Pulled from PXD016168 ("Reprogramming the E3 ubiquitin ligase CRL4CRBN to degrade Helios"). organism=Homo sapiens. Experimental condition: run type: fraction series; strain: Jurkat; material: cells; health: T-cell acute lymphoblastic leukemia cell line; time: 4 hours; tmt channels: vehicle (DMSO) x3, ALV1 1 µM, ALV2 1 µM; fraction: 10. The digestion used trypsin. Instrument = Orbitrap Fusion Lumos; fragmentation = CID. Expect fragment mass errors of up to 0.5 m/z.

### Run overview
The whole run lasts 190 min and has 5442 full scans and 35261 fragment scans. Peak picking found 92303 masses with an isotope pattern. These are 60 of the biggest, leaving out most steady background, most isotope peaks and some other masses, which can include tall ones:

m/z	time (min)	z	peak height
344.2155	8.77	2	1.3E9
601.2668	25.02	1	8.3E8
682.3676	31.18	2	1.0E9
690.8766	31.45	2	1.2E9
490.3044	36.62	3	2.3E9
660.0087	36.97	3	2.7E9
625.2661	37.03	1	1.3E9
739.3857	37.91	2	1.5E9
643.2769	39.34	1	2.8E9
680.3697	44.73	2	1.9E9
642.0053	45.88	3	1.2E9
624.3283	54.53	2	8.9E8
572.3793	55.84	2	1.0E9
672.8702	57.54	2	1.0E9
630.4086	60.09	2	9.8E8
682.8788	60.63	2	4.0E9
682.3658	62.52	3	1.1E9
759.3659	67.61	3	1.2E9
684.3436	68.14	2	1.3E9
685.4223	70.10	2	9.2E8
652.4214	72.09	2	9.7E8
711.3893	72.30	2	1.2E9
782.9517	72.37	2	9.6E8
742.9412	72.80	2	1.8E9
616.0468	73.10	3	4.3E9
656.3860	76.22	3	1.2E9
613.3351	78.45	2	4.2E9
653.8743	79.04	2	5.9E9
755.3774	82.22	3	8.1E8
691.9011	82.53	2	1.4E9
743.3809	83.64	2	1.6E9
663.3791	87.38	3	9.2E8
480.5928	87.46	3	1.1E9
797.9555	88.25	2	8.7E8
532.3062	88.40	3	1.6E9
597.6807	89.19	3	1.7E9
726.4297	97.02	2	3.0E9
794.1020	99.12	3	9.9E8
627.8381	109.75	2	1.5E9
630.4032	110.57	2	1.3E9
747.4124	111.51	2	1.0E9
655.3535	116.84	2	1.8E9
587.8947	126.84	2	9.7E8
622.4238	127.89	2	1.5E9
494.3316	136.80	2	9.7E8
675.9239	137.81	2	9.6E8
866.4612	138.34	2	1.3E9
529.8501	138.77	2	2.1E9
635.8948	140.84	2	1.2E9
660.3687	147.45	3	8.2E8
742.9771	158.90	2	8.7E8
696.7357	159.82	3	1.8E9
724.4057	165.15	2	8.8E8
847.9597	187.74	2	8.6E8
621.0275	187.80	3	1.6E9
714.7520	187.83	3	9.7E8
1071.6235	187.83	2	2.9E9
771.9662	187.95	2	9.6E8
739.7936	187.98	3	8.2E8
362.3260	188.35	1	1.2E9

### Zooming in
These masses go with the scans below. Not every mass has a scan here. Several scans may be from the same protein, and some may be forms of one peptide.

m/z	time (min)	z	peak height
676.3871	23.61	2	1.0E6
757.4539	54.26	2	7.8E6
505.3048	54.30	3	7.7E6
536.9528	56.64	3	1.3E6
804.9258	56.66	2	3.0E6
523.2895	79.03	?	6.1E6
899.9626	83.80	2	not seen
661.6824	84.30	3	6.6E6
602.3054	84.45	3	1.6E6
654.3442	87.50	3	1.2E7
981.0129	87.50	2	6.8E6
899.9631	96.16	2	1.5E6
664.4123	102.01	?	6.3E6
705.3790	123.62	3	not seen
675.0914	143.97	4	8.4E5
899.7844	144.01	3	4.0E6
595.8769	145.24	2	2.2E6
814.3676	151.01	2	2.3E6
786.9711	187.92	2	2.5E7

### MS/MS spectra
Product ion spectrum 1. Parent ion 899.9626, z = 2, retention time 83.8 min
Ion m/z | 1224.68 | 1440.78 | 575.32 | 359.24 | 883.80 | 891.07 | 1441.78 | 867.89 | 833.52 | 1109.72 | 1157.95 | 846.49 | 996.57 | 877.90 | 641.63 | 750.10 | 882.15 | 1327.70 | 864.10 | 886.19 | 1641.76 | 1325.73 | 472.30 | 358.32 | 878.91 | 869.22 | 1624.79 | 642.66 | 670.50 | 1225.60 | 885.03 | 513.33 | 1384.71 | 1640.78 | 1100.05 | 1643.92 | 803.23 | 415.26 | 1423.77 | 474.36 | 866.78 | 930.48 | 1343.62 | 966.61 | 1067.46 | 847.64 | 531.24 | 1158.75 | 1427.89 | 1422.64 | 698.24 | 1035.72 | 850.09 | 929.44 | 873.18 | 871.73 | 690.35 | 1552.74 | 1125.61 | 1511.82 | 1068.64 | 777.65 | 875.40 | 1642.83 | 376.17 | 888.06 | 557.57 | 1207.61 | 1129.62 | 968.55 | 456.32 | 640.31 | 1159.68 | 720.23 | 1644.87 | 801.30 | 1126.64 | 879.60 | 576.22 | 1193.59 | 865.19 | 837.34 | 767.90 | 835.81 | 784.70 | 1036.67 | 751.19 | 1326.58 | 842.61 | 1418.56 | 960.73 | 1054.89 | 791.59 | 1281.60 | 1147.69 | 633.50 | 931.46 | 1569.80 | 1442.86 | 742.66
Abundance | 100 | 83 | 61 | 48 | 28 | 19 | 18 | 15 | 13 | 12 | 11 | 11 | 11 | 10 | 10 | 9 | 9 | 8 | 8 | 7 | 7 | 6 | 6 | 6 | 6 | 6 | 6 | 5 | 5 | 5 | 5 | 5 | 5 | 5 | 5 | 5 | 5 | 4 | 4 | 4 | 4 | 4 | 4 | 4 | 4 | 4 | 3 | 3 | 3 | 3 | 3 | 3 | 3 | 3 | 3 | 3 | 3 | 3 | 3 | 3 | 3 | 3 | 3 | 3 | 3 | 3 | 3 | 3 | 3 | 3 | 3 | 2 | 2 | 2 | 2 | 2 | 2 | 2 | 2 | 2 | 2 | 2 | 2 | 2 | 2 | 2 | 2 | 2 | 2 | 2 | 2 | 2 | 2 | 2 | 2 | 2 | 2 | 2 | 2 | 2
Interpreted peaks: 359.24 y3 +ALR, 474.36 y4 +N[+0.9840], 575.32 y5 +T, 690.35 y6 +D, 966.61 y8 +YI, 1129.62 y9 +Y, 1327.70 y11 +PT, 1384.71 y12 +G, 1441.78 y13 +G, 358.32 b1 +[+229.1629]-Q, 415.26 b2 +G, 472.30 b3 +G, 670.50 b5 +PT, 833.52 b6 +Y, 996.57 b7 +Y, 1109.72 b8 +I, 1224.68 b9 +D, 1325.73 b10 +T, 1440.78 b11 +N[+0.9840], 1511.82 b12 +A, 1624.79 b13 +L, 456.32 y4-H2O, 1207.61 b9-NH3, 1422.64 b11-H2O, 968.55 a7, 891.07 precursor-H2O++, 576.22 y5 iso1, 1225.60 b9 iso1, 1326.58 b10 iso1, 1442.86 y13 iso1
Match: [+229.1629]-QGGPTYYIDTN[+0.9840]ALR, probability 0.98
From: Actin-like protein 6A (ACTL6A, O96019)

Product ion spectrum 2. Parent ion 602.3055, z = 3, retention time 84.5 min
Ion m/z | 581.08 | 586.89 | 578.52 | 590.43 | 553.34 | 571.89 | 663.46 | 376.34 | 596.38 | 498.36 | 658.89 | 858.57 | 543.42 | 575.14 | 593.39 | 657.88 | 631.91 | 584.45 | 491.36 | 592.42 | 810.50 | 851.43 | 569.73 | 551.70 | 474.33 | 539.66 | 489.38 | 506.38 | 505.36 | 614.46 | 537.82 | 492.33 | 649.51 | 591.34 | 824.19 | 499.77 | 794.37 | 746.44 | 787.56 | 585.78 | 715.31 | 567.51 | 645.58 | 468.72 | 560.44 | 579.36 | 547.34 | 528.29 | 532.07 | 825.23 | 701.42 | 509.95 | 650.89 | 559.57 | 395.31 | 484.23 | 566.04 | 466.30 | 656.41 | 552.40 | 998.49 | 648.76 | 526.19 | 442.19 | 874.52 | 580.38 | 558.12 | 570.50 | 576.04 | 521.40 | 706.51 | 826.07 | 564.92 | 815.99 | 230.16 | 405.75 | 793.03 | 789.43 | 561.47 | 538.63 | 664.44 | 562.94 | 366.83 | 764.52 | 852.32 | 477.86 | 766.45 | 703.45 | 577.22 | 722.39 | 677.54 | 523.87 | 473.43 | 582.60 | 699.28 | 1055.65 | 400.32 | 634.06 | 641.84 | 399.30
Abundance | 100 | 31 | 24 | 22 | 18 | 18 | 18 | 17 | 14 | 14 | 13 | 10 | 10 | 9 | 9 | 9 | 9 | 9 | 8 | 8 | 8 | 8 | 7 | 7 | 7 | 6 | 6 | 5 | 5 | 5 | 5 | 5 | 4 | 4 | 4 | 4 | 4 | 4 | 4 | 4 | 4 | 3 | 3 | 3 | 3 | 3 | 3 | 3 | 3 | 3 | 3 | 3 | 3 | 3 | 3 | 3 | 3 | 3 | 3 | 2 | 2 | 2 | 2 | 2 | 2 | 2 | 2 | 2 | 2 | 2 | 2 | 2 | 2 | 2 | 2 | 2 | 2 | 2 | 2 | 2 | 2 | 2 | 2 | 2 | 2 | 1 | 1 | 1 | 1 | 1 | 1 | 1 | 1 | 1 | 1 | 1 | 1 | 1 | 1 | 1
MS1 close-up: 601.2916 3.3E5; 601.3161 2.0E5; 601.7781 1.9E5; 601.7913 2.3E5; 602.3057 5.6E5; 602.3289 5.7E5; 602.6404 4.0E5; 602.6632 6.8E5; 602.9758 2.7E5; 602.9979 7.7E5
Interpreted peaks: 376.34 y1 +K[+229.1629], 491.36 y2 +D, 578.52 y3 +S, 649.51 y4 +A, 593.39 b3 +[+229.1629]-SFE, 851.43 b5 +EE, 998.49 b6 +F, 499.77 b6++, 528.29 b7++ +G, 657.88 b10++ +TAS, 474.33 y2-NH3, 596.38 precursor-H2O+++, 579.36 y3 iso1, 852.32 b5 iso1
Match: [+229.1629]-SFEEEFGTASDK[+229.1629], probability 0.99
From: Crooked neck-like protein 1 (CRNKL1, Q9BZJ0)

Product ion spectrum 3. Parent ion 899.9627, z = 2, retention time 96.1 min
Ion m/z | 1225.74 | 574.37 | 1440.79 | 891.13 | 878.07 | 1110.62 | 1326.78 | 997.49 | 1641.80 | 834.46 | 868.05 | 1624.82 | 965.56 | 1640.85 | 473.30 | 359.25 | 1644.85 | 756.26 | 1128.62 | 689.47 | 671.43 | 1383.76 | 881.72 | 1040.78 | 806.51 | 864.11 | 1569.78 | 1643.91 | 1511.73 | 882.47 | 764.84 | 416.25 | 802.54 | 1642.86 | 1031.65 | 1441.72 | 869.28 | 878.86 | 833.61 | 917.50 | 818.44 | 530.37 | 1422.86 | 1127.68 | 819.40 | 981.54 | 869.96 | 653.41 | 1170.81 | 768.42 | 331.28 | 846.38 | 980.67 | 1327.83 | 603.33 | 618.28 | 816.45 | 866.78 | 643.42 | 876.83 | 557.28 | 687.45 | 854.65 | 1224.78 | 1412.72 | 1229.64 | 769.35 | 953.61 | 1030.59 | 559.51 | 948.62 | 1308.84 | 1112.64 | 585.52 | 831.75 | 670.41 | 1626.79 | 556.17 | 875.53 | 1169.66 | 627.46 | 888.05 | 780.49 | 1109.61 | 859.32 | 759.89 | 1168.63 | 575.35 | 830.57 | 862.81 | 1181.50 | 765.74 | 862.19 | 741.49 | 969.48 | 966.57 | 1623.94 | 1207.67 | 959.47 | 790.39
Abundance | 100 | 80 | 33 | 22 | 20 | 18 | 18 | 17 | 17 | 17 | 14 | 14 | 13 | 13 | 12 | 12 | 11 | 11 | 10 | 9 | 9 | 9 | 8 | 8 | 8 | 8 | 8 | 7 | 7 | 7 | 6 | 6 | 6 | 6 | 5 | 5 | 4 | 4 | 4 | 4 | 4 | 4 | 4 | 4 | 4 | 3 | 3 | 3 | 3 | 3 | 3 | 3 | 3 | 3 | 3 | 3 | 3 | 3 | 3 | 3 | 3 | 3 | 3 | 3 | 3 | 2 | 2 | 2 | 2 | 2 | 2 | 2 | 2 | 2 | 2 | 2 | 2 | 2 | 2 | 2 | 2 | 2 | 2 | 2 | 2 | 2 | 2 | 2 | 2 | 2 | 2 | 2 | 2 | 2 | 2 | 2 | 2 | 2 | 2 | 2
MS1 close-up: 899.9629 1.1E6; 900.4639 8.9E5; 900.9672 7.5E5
Interpreted peaks: 574.37 y5, 689.47 y6 +D, 802.54 y7 +I, 965.56 y8 +Y, 1128.62 y9 +Y, 1229.64 y10 +T, 1383.76 y12 +GP, 1440.79 y13 +G, 416.25 b2 +[+229.1629]-Q[+0.9840]G, 671.43 b5 +GPT, 834.46 b6 +Y, 997.49 b7 +Y, 1110.62 b8 +I, 1225.74 b9 +D, 1511.73 b12 +TNA, 1624.82 b13 +L, 557.28 y5-NH3, 948.62 y8-NH3, 653.41 b5-H2O, 816.45 b6-H2O, 1207.67 b9-H2O, 331.28 a1, 643.42 a5, 806.51 a6, 1412.72 a11, 359.25 y3 or b1, 473.30 y4 or b3, 1326.78 y11 or b10, 891.13 precursor-H2O++, 575.35 y5 iso1, 966.57 y8 iso1, 1441.72 y13 iso1
Match: [+229.1629]-Q[+0.9840]GGPTYYIDTNALR, probability 0.99
From: Actin-like protein 6A (ACTL6A, O96019)

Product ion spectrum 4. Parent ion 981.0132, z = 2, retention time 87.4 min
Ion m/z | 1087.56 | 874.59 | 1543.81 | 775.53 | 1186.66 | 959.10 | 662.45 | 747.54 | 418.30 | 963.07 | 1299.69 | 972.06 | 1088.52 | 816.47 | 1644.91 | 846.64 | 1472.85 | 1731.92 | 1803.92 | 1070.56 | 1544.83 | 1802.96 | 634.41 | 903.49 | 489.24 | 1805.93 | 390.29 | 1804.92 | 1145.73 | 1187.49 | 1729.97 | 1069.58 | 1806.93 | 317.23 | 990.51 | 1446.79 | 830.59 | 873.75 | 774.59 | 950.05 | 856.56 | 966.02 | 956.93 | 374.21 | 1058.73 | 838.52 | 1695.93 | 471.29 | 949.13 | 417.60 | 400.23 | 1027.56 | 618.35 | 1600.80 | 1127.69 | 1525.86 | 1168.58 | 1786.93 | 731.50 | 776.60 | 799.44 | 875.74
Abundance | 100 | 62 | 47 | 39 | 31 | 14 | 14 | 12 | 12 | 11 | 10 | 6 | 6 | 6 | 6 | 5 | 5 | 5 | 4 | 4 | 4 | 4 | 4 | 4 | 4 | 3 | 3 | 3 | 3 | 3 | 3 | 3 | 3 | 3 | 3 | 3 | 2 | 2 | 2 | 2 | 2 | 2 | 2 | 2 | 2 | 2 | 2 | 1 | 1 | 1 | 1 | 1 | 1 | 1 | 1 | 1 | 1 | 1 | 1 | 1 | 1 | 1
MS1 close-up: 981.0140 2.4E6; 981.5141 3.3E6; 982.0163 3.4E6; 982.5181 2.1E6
Interpreted peaks: 489.24 y4, 618.35 y5 +E, 816.47 y7 +PT, 903.49 y8 +S, 990.51 y9 +S, 1087.56 y10 +P, 1186.66 y11 +V, 1299.69 y12 +I, 1446.79 y13 +F, 1543.81 y14 +P, 1644.91 y15 +T, 317.23 b1 +[+229.1629]-S, 418.30 b2 +T, 662.45 b4 +PF, 775.53 b5 +I, 874.59 b6 +V, 1058.73 b8 +PS, 1145.73 b9 +S, 1472.85 b12 +PTE, 1729.97 b14 +QE, 1786.93 b15 +G, 1069.58 y10-H2O, 1070.56 y10-NH3, 1168.58 y11-H2O, 1525.86 y14-H2O, 856.56 b6-H2O, 1127.69 b9-H2O, 390.29 a2, 634.41 a4, 747.54 a5, 846.64 a6, 972.06 precursor-H2O++, 776.60 b5 iso1, 875.74 b6 iso1, 1088.52 y10 iso1, 1187.49 y11 iso1, 1544.83 y14 iso1
Match: [+229.1629]-STPFIVPSSPTEQEGR, probability 0.99
From: TP53-binding protein 1 (TP53BP1, Q12888)

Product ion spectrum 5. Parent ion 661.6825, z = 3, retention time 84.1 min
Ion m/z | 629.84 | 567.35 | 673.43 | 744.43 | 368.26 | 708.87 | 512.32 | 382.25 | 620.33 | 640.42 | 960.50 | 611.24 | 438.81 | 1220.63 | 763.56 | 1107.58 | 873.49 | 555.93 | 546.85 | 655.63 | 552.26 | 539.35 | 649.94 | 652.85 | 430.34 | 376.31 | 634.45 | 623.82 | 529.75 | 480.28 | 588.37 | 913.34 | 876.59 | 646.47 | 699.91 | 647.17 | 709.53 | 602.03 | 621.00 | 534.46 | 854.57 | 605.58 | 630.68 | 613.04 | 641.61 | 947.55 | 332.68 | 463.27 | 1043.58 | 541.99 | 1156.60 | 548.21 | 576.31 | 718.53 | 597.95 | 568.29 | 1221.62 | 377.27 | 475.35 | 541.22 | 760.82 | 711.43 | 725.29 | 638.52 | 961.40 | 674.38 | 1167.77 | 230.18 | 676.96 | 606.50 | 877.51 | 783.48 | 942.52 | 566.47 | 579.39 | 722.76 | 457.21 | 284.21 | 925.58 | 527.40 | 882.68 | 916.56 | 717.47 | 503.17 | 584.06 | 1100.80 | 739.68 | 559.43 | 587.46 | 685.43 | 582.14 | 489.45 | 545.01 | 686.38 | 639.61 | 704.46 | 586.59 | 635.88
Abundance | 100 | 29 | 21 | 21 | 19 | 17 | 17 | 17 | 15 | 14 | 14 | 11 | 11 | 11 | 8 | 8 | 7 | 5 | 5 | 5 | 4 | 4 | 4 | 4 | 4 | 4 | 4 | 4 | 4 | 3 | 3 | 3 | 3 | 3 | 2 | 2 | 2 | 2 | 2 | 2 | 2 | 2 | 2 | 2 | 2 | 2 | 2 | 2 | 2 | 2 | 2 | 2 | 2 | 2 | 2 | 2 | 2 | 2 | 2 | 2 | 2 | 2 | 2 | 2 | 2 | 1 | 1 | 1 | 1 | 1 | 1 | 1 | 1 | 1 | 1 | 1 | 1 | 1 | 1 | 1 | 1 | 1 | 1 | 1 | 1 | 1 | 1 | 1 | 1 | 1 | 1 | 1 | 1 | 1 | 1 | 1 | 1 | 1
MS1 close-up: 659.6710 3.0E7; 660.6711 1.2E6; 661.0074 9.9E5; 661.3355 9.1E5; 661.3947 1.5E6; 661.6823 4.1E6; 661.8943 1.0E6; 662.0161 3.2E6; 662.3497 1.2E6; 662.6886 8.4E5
Interpreted peaks: 673.43 y5, 744.43 y6 +A, 873.49 y7 +E, 960.50 y8 +S, 1107.58 y9 +M[+15.9949], 1220.63 y10 +L, 708.87 y12++ +PV, 430.34 b2 +[+229.1629]-SL, 567.35 b3 +H, 763.56 b5 +PV, 382.25 b5++, 876.59 b6 +L, 438.81 b6++, 512.32 b7++ +M[+15.9949], 555.93 b8++ +S, 620.33 b9++ +E, 854.57 b13++, 699.91 y12-H2O++, 646.47 b4-H2O, 546.85 b8-H2O++, 539.35 a3, 611.24 y10++ or b9-H2O++, 568.29 b3 iso1, 674.38 y5 iso1, 877.51 b6 iso1, 961.40 y8 iso1, 1221.62 y10 iso1
Match: [+229.1629]-SLHPVLM[+15.9949]SEAPWNTR, probability 0.99
From: Actin-like protein 6A (ACTL6A, O96019)

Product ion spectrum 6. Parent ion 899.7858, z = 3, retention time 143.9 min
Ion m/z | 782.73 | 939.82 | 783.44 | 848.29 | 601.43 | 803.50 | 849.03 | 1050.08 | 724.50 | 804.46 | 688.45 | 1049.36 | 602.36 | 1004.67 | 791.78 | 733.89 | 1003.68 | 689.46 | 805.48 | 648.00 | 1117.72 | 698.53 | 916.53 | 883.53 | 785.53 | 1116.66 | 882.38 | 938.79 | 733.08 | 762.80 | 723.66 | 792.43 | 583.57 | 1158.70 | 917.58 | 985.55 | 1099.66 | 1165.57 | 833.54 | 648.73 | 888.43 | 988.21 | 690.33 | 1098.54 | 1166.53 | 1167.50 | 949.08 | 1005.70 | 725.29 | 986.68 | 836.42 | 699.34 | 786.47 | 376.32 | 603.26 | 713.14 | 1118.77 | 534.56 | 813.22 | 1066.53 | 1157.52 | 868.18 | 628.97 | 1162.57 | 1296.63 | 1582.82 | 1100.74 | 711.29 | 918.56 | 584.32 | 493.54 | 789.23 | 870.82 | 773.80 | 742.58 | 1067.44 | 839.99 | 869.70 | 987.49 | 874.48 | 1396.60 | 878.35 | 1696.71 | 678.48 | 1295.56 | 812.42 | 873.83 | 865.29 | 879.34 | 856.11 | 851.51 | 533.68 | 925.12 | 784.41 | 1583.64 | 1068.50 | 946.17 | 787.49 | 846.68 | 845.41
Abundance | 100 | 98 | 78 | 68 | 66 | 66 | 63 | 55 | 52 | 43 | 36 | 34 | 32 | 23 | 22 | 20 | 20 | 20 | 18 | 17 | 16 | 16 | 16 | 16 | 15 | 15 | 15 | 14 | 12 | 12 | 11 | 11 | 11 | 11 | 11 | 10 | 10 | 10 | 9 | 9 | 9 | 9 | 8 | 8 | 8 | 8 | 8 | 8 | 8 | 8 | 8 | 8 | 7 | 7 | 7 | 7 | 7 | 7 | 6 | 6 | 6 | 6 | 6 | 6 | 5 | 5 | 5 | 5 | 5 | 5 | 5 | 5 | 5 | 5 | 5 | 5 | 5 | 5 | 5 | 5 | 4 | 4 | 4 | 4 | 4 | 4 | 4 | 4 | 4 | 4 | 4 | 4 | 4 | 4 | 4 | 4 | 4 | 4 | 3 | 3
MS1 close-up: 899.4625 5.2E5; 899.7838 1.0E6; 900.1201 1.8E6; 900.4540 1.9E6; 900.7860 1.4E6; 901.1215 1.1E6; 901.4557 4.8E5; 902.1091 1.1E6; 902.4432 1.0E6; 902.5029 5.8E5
Interpreted peaks: 376.32 y1 +K[+229.1629], 601.43 y3 +PQ, 688.45 y4 +S, 803.50 y5 +D, 916.53 y6 +I, 1003.68 y7 +S, 1116.66 y8 +I, 1066.53 b7, 1165.57 b8 +V, 648.00 b9++ +E, 698.53 b10++ +T, 791.78 b12++ +SV, 848.29 b13++ +I, 1049.36 b17++, 785.53 y5-H2O, 985.55 y7-H2O, 1099.66 y8-NH3, 733.08 b11-H2O++, 882.38 b14-H2O++, 602.36 y3 iso1, 689.46 y4 iso1, 804.46 y5 iso1, 917.58 y6 iso1, 1067.44 b7 iso1, 1100.74 y8-NH3 iso1, 1166.53 b8 iso1
Match: [+229.1629]-EC[+57.0215]SEAMEVETSVISIDSPQK[+229.1629], probability 0.99
From: TP53-binding protein 1 (TP53BP1, Q12888)

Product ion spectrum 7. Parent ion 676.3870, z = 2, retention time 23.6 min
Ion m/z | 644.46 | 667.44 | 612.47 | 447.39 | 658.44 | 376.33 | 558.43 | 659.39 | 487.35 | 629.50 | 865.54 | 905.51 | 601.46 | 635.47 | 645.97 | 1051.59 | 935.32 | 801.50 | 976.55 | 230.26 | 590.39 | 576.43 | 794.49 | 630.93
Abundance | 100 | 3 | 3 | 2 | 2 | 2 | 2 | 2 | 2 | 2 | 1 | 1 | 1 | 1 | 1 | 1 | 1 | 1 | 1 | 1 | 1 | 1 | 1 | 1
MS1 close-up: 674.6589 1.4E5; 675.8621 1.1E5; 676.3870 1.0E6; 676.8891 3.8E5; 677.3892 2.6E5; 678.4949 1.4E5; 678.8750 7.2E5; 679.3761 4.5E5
Interpreted peaks: 376.33 y1 +K[+229.1629], 447.39 y2 +A, 576.43 y3 +E, 905.51 b7, 976.55 b8 +A, 612.47 b5-NH3, 667.44 precursor-H2O++
Match: [+229.1629]-ASVAAM[+15.9949]EAK[+229.1629], probability 0.90
From: TP53-binding protein 1 (TP53BP1, Q12888)

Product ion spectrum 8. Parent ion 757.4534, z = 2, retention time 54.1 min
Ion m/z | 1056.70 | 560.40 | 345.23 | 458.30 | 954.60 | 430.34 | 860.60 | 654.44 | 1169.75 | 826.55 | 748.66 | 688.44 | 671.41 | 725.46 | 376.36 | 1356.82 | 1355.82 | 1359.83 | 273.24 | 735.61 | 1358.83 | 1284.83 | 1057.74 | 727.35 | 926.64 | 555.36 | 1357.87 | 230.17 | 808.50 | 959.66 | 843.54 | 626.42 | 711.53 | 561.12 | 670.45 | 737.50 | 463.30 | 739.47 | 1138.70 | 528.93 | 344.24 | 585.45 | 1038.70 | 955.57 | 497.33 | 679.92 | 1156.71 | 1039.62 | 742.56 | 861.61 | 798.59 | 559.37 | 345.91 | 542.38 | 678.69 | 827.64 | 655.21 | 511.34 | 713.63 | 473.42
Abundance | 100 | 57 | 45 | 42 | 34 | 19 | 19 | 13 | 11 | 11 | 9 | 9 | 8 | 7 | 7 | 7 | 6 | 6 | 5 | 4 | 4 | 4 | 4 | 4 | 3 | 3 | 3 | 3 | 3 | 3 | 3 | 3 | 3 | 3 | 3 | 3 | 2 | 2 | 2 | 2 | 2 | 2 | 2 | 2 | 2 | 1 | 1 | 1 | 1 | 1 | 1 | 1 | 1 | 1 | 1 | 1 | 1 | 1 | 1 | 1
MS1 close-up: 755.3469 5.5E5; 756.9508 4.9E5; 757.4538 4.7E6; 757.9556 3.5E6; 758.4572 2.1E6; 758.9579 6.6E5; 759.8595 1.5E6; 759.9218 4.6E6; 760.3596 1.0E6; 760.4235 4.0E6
Interpreted peaks: 376.36 y1 +K[+229.1629], 463.30 y2 +S, 560.40 y3 +P, 688.44 y4 +Q, 860.60 y6 +TA, 959.66 y7 +V, 1056.70 y8 +P, 1169.75 y9 +I, 345.23 b1 +[+229.1629]-D, 458.30 b2 +I, 555.36 b3 +P, 654.44 b4 +V, 826.55 b6 +TA, 954.60 b7 +Q, 1138.70 b9 +PS, 670.45 y4-H2O, 671.41 y4-NH3, 843.54 y6-NH3, 1038.70 y8-H2O, 737.50 b5-H2O, 808.50 b6-H2O, 430.34 a2, 626.42 a4, 926.64 a7, 748.66 precursor-H2O++, 827.64 b6 iso1, 861.61 y6 iso1, 955.57 b7 iso1, 1057.74 y8 iso1
Match: [+229.1629]-DIPVTAQPSK[+229.1629], probability 0.99
From: TP53-binding protein 1 (TP53BP1, Q12888)

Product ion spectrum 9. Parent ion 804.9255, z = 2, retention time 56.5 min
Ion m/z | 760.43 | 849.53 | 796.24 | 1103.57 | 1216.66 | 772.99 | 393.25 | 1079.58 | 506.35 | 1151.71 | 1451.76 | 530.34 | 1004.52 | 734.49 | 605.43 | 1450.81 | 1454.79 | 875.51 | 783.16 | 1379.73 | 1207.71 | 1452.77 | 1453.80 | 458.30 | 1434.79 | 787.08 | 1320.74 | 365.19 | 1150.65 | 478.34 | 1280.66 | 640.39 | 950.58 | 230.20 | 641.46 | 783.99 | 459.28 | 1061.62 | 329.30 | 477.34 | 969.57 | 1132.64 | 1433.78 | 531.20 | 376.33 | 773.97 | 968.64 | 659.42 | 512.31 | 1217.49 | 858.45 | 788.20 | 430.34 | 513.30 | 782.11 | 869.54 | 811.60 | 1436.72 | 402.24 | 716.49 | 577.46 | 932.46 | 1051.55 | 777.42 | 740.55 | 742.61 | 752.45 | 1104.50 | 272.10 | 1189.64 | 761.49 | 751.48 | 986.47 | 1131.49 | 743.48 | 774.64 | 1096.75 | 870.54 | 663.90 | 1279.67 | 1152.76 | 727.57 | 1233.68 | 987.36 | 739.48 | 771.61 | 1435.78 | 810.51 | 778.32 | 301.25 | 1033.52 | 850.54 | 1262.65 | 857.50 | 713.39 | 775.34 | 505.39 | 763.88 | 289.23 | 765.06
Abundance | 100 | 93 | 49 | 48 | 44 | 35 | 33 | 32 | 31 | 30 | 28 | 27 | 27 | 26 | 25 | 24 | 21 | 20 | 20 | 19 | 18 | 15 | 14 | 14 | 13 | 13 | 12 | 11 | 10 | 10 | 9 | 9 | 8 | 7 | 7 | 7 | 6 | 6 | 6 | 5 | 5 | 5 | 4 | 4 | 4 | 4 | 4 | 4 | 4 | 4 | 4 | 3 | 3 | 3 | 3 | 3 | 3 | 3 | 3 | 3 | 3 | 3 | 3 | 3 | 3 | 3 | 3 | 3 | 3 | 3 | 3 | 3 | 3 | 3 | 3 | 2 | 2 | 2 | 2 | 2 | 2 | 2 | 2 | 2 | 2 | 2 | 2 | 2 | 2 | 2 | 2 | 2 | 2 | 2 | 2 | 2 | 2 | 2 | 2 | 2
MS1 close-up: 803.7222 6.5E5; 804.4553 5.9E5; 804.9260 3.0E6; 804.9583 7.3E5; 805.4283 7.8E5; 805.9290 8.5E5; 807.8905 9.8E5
Interpreted peaks: 289.23 y2 +NR, 402.24 y3 +I, 530.34 y4 +Q, 659.42 y5 +E, 760.43 y6 +T, 875.51 y7 +D, 1004.52 y8 +E, 1103.57 y9 +V, 1216.66 y10 +I, 393.25 b1 +[+229.1629]-Y, 506.35 b2 +I, 605.43 b3 +V, 734.49 b4 +E, 849.53 b5 +D, 950.58 b6 +T, 1079.58 b7 +E, 1207.71 b8 +Q, 1320.74 b9 +I, 1434.79 b10 +N, 272.10 y2-NH3, 512.31 y4-H2O, 857.50 y7-H2O, 858.45 y7-NH3, 986.47 y8-H2O, 716.49 b4-H2O, 932.46 b6-H2O, 1061.62 b7-H2O, 1189.64 b8-H2O, 365.19 a1, 478.34 a2, 577.46 a3, 1051.55 a7, 796.24 precursor-H2O++, 531.20 y4 iso1, 761.49 y6 iso1, 850.54 b5 iso1, 1104.50 y9 iso1, 1217.49 y10 iso1, 1435.78 b10 iso1
Match: [+229.1629]-YIVEDTEQINR, probability 0.99
From: Zinc finger protein 407 (ZNF407, Q9C0G0)

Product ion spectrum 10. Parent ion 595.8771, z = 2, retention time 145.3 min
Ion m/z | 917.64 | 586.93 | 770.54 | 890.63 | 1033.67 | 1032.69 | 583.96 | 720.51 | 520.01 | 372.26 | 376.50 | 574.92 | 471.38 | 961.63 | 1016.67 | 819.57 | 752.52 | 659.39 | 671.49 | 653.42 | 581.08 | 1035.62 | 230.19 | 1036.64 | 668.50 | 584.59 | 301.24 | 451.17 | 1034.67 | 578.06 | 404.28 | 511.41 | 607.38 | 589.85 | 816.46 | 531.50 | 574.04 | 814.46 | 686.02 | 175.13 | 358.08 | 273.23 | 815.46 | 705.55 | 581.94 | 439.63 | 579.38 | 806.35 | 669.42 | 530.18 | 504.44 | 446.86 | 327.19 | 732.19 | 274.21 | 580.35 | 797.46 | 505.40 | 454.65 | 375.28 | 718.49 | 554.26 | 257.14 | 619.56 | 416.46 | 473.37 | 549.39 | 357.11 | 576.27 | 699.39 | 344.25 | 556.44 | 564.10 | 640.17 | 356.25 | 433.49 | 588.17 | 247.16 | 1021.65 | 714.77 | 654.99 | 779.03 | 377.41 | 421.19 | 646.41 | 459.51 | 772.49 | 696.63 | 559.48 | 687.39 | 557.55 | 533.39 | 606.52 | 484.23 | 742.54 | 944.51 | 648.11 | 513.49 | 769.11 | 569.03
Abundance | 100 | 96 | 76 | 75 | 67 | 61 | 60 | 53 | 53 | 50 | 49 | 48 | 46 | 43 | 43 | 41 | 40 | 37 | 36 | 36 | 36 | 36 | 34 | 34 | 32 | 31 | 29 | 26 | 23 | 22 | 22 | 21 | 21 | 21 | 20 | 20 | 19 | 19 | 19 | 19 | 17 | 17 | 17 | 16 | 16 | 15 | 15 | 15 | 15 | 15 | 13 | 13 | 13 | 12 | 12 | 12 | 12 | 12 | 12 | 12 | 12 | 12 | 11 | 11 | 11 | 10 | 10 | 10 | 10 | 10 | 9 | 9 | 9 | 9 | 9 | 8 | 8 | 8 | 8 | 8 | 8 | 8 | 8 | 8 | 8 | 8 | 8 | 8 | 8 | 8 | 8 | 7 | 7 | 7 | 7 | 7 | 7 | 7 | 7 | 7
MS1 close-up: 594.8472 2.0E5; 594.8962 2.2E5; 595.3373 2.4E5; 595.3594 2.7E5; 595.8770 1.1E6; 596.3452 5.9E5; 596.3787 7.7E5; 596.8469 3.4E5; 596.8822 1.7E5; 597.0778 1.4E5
Interpreted peaks: 175.13 y1 +R, 274.21 y2 +V, 421.19 y3 +F, 607.38 y5 +SV, 720.51 y6 +L, 819.57 y7 +V, 890.63 y8 +A, 301.24 b1 +[+229.1629]-A, 372.26 b2 +A, 471.38 b3 +V, 584.59 b4 +L, 671.49 b5 +S, 770.54 b6 +V, 917.64 b7 +F, 1016.67 b8 +V, 404.28 y3-NH3, 653.42 b5-H2O, 752.52 b6-H2O, 273.23 a1, 344.25 a2, 742.54 a6, 586.93 precursor-H2O++
Match: [+229.1629]-AAVLSVFVR, probability 0.99
From: Attractin (ATRN, O75882)

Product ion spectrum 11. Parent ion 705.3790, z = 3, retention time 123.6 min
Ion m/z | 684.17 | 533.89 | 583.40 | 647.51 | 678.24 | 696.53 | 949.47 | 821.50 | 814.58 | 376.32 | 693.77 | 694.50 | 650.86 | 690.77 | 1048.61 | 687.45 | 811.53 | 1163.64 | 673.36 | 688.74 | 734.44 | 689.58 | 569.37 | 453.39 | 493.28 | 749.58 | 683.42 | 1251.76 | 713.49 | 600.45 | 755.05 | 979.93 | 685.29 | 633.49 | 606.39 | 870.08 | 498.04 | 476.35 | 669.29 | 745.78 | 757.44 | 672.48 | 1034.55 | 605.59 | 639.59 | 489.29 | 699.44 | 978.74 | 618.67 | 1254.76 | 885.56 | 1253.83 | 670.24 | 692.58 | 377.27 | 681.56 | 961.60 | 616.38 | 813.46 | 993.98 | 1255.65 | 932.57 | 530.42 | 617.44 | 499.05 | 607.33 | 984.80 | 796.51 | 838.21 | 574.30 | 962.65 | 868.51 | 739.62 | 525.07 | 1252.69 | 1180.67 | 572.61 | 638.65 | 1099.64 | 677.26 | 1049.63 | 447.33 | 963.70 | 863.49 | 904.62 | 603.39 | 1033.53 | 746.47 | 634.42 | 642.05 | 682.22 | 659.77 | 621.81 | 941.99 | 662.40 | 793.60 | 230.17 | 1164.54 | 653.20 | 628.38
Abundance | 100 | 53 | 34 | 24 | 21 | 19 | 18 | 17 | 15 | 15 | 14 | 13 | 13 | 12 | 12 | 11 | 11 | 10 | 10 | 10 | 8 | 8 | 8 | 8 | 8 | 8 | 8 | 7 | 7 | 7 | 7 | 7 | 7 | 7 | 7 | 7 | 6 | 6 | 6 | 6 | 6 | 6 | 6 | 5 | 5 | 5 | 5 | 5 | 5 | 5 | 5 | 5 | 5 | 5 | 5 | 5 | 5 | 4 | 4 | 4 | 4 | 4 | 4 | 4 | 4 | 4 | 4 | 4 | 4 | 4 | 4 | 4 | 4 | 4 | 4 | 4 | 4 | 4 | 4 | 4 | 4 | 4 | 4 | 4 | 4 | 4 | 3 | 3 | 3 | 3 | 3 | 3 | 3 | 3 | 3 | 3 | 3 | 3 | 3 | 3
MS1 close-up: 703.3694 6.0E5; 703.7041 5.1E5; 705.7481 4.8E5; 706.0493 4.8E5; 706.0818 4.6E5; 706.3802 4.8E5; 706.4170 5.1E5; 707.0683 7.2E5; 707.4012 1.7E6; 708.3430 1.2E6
Interpreted peaks: 493.28 y4, 606.39 y5 +L, 734.44 y6 +Q, 821.50 y7 +S, 949.47 y8 +Q, 1048.61 y9 +V, 1163.64 y10 +D, 650.86 y11++ +H, 600.45 b4, 713.49 b5 +L, 533.89 b8++ +THD, 583.40 b9++ +V, 647.51 b10++ +Q, 690.77 b11++ +S, 811.53 b13++ +QL, 868.51 b14++ +N, 696.53 b5-NH3, 814.58 b6 or y14++, 1049.63 y9 iso1, 1164.54 y10 iso1
Match: [+229.1629]-GLSILTHDVQSQLNM[+15.9949]GR, probability 0.99
From: Talin rod domain-containing protein 1 (TLNRD1, Q9H1K6)

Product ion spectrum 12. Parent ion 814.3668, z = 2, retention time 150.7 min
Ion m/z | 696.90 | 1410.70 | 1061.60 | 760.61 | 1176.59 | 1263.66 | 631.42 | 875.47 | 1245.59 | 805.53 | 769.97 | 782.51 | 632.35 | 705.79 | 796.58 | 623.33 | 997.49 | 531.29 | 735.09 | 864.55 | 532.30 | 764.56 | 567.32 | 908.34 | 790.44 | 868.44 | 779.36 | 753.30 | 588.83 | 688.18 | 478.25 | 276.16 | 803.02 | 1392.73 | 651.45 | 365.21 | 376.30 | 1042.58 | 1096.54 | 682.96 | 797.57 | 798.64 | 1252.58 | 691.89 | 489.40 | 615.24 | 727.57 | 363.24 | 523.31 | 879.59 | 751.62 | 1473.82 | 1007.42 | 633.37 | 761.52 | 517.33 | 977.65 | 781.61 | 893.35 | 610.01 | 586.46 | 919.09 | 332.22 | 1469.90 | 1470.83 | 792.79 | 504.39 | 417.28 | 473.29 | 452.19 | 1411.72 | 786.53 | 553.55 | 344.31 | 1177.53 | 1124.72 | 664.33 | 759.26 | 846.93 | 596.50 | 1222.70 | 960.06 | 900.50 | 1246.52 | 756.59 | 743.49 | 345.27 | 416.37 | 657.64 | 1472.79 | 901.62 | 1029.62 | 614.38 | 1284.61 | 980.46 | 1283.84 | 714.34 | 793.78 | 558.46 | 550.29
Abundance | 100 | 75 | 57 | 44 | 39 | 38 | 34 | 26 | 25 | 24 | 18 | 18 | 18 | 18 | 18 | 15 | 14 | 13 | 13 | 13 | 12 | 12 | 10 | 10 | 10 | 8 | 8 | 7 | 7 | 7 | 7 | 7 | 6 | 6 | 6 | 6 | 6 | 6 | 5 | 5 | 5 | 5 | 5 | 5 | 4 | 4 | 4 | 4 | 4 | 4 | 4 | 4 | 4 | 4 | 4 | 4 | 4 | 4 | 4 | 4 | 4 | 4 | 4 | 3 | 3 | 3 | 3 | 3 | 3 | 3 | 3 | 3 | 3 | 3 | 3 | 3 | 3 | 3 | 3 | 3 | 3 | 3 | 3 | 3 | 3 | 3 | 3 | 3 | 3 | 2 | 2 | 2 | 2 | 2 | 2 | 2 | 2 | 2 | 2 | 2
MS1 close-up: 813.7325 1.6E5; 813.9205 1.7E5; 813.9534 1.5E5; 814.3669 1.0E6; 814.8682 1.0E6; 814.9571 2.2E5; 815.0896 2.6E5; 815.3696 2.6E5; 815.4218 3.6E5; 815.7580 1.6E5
Interpreted peaks: 365.21 y3 +FQA, 452.19 y4 +S, 567.32 y5 +D, 753.30 y6 +W, 868.44 y7 +D, 997.49 y8 +E, 1096.54 y9 +V, 1284.61 y11 +GM, 344.31 b1 +[+229.1629]-N, 532.30 b3 +GM, 631.42 b4 +V, 760.61 b5 +E, 875.47 b6 +D, 1061.60 b7 +W, 1176.59 b8 +D, 1263.66 b9 +S, 1410.70 b10 +F, 550.29 y5-NH3, 980.46 y8-NH3, 614.38 b4-NH3, 743.49 b5-NH3, 1245.59 b9-H2O, 1392.73 b10-H2O, 504.39 a3, 805.53 precursor-H2O++, 632.35 b4 iso1, 761.52 b5 iso1, 1177.53 b8 iso1, 1411.72 b10 iso1
Match: [+229.1629]-NGMVEDWDSFQA, probability 0.99
From: Actin-like protein 6A (ACTL6A, O96019)

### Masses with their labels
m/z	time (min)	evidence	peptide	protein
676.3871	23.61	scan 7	[+229.1629]-ASVAAM[+15.9949]EAK[+229.1629]	TP53BP1
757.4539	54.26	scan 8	[+229.1629]-DIPVTAQPSK[+229.1629]	TP53BP1
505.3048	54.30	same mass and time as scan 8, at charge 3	[+229.1629]-DIPVTAQPSK[+229.1629]	TP53BP1
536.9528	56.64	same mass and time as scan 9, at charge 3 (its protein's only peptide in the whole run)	[+229.1629]-YIVEDTEQINR	ZNF407 (rests on one peptide)
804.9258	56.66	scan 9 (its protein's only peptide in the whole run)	[+229.1629]-YIVEDTEQINR	ZNF407 (rests on one peptide)
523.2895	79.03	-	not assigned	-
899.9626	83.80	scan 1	[+229.1629]-QGGPTYYIDTN[+0.9840]ALR	ACTL6A
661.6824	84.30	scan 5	[+229.1629]-SLHPVLM[+15.9949]SEAPWNTR	ACTL6A
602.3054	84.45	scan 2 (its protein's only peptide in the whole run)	[+229.1629]-SFEEEFGTASDK[+229.1629]	CRNKL1 (rests on one peptide)
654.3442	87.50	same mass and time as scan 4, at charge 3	[+229.1629]-STPFIVPSSPTEQEGR	TP53BP1
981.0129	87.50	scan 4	[+229.1629]-STPFIVPSSPTEQEGR	TP53BP1
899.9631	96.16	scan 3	[+229.1629]-Q[+0.9840]GGPTYYIDTNALR	ACTL6A
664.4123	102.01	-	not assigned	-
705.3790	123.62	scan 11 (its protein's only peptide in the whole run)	[+229.1629]-GLSILTHDVQSQLNM[+15.9949]GR	TLNRD1 (rests on one peptide)
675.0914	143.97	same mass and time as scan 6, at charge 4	[+229.1629]-EC[+57.0215]SEAMEVETSVISIDSPQK[+229.1629]	TP53BP1
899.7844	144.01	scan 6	[+229.1629]-EC[+57.0215]SEAMEVETSVISIDSPQK[+229.1629]	TP53BP1
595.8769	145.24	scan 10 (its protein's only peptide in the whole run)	[+229.1629]-AAVLSVFVR	ATRN (rests on one peptide)
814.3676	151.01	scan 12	[+229.1629]-NGMVEDWDSFQA	ACTL6A
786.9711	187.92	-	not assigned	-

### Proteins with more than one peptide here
- Scans 1, 3, 5 and 12: 3 peptides of Actin-like protein 6A (ACTL6A, O96019). These scans cover residues 63-76, 90-101 and 116-130 of its 429 residues.
- Scans 4, 6, 7 and 8: 4 peptides of TP53-binding protein 1 (TP53BP1, Q12888). These scans cover residues 235-244, 268-276, 372-387 and 711-730 of its 1972 residues.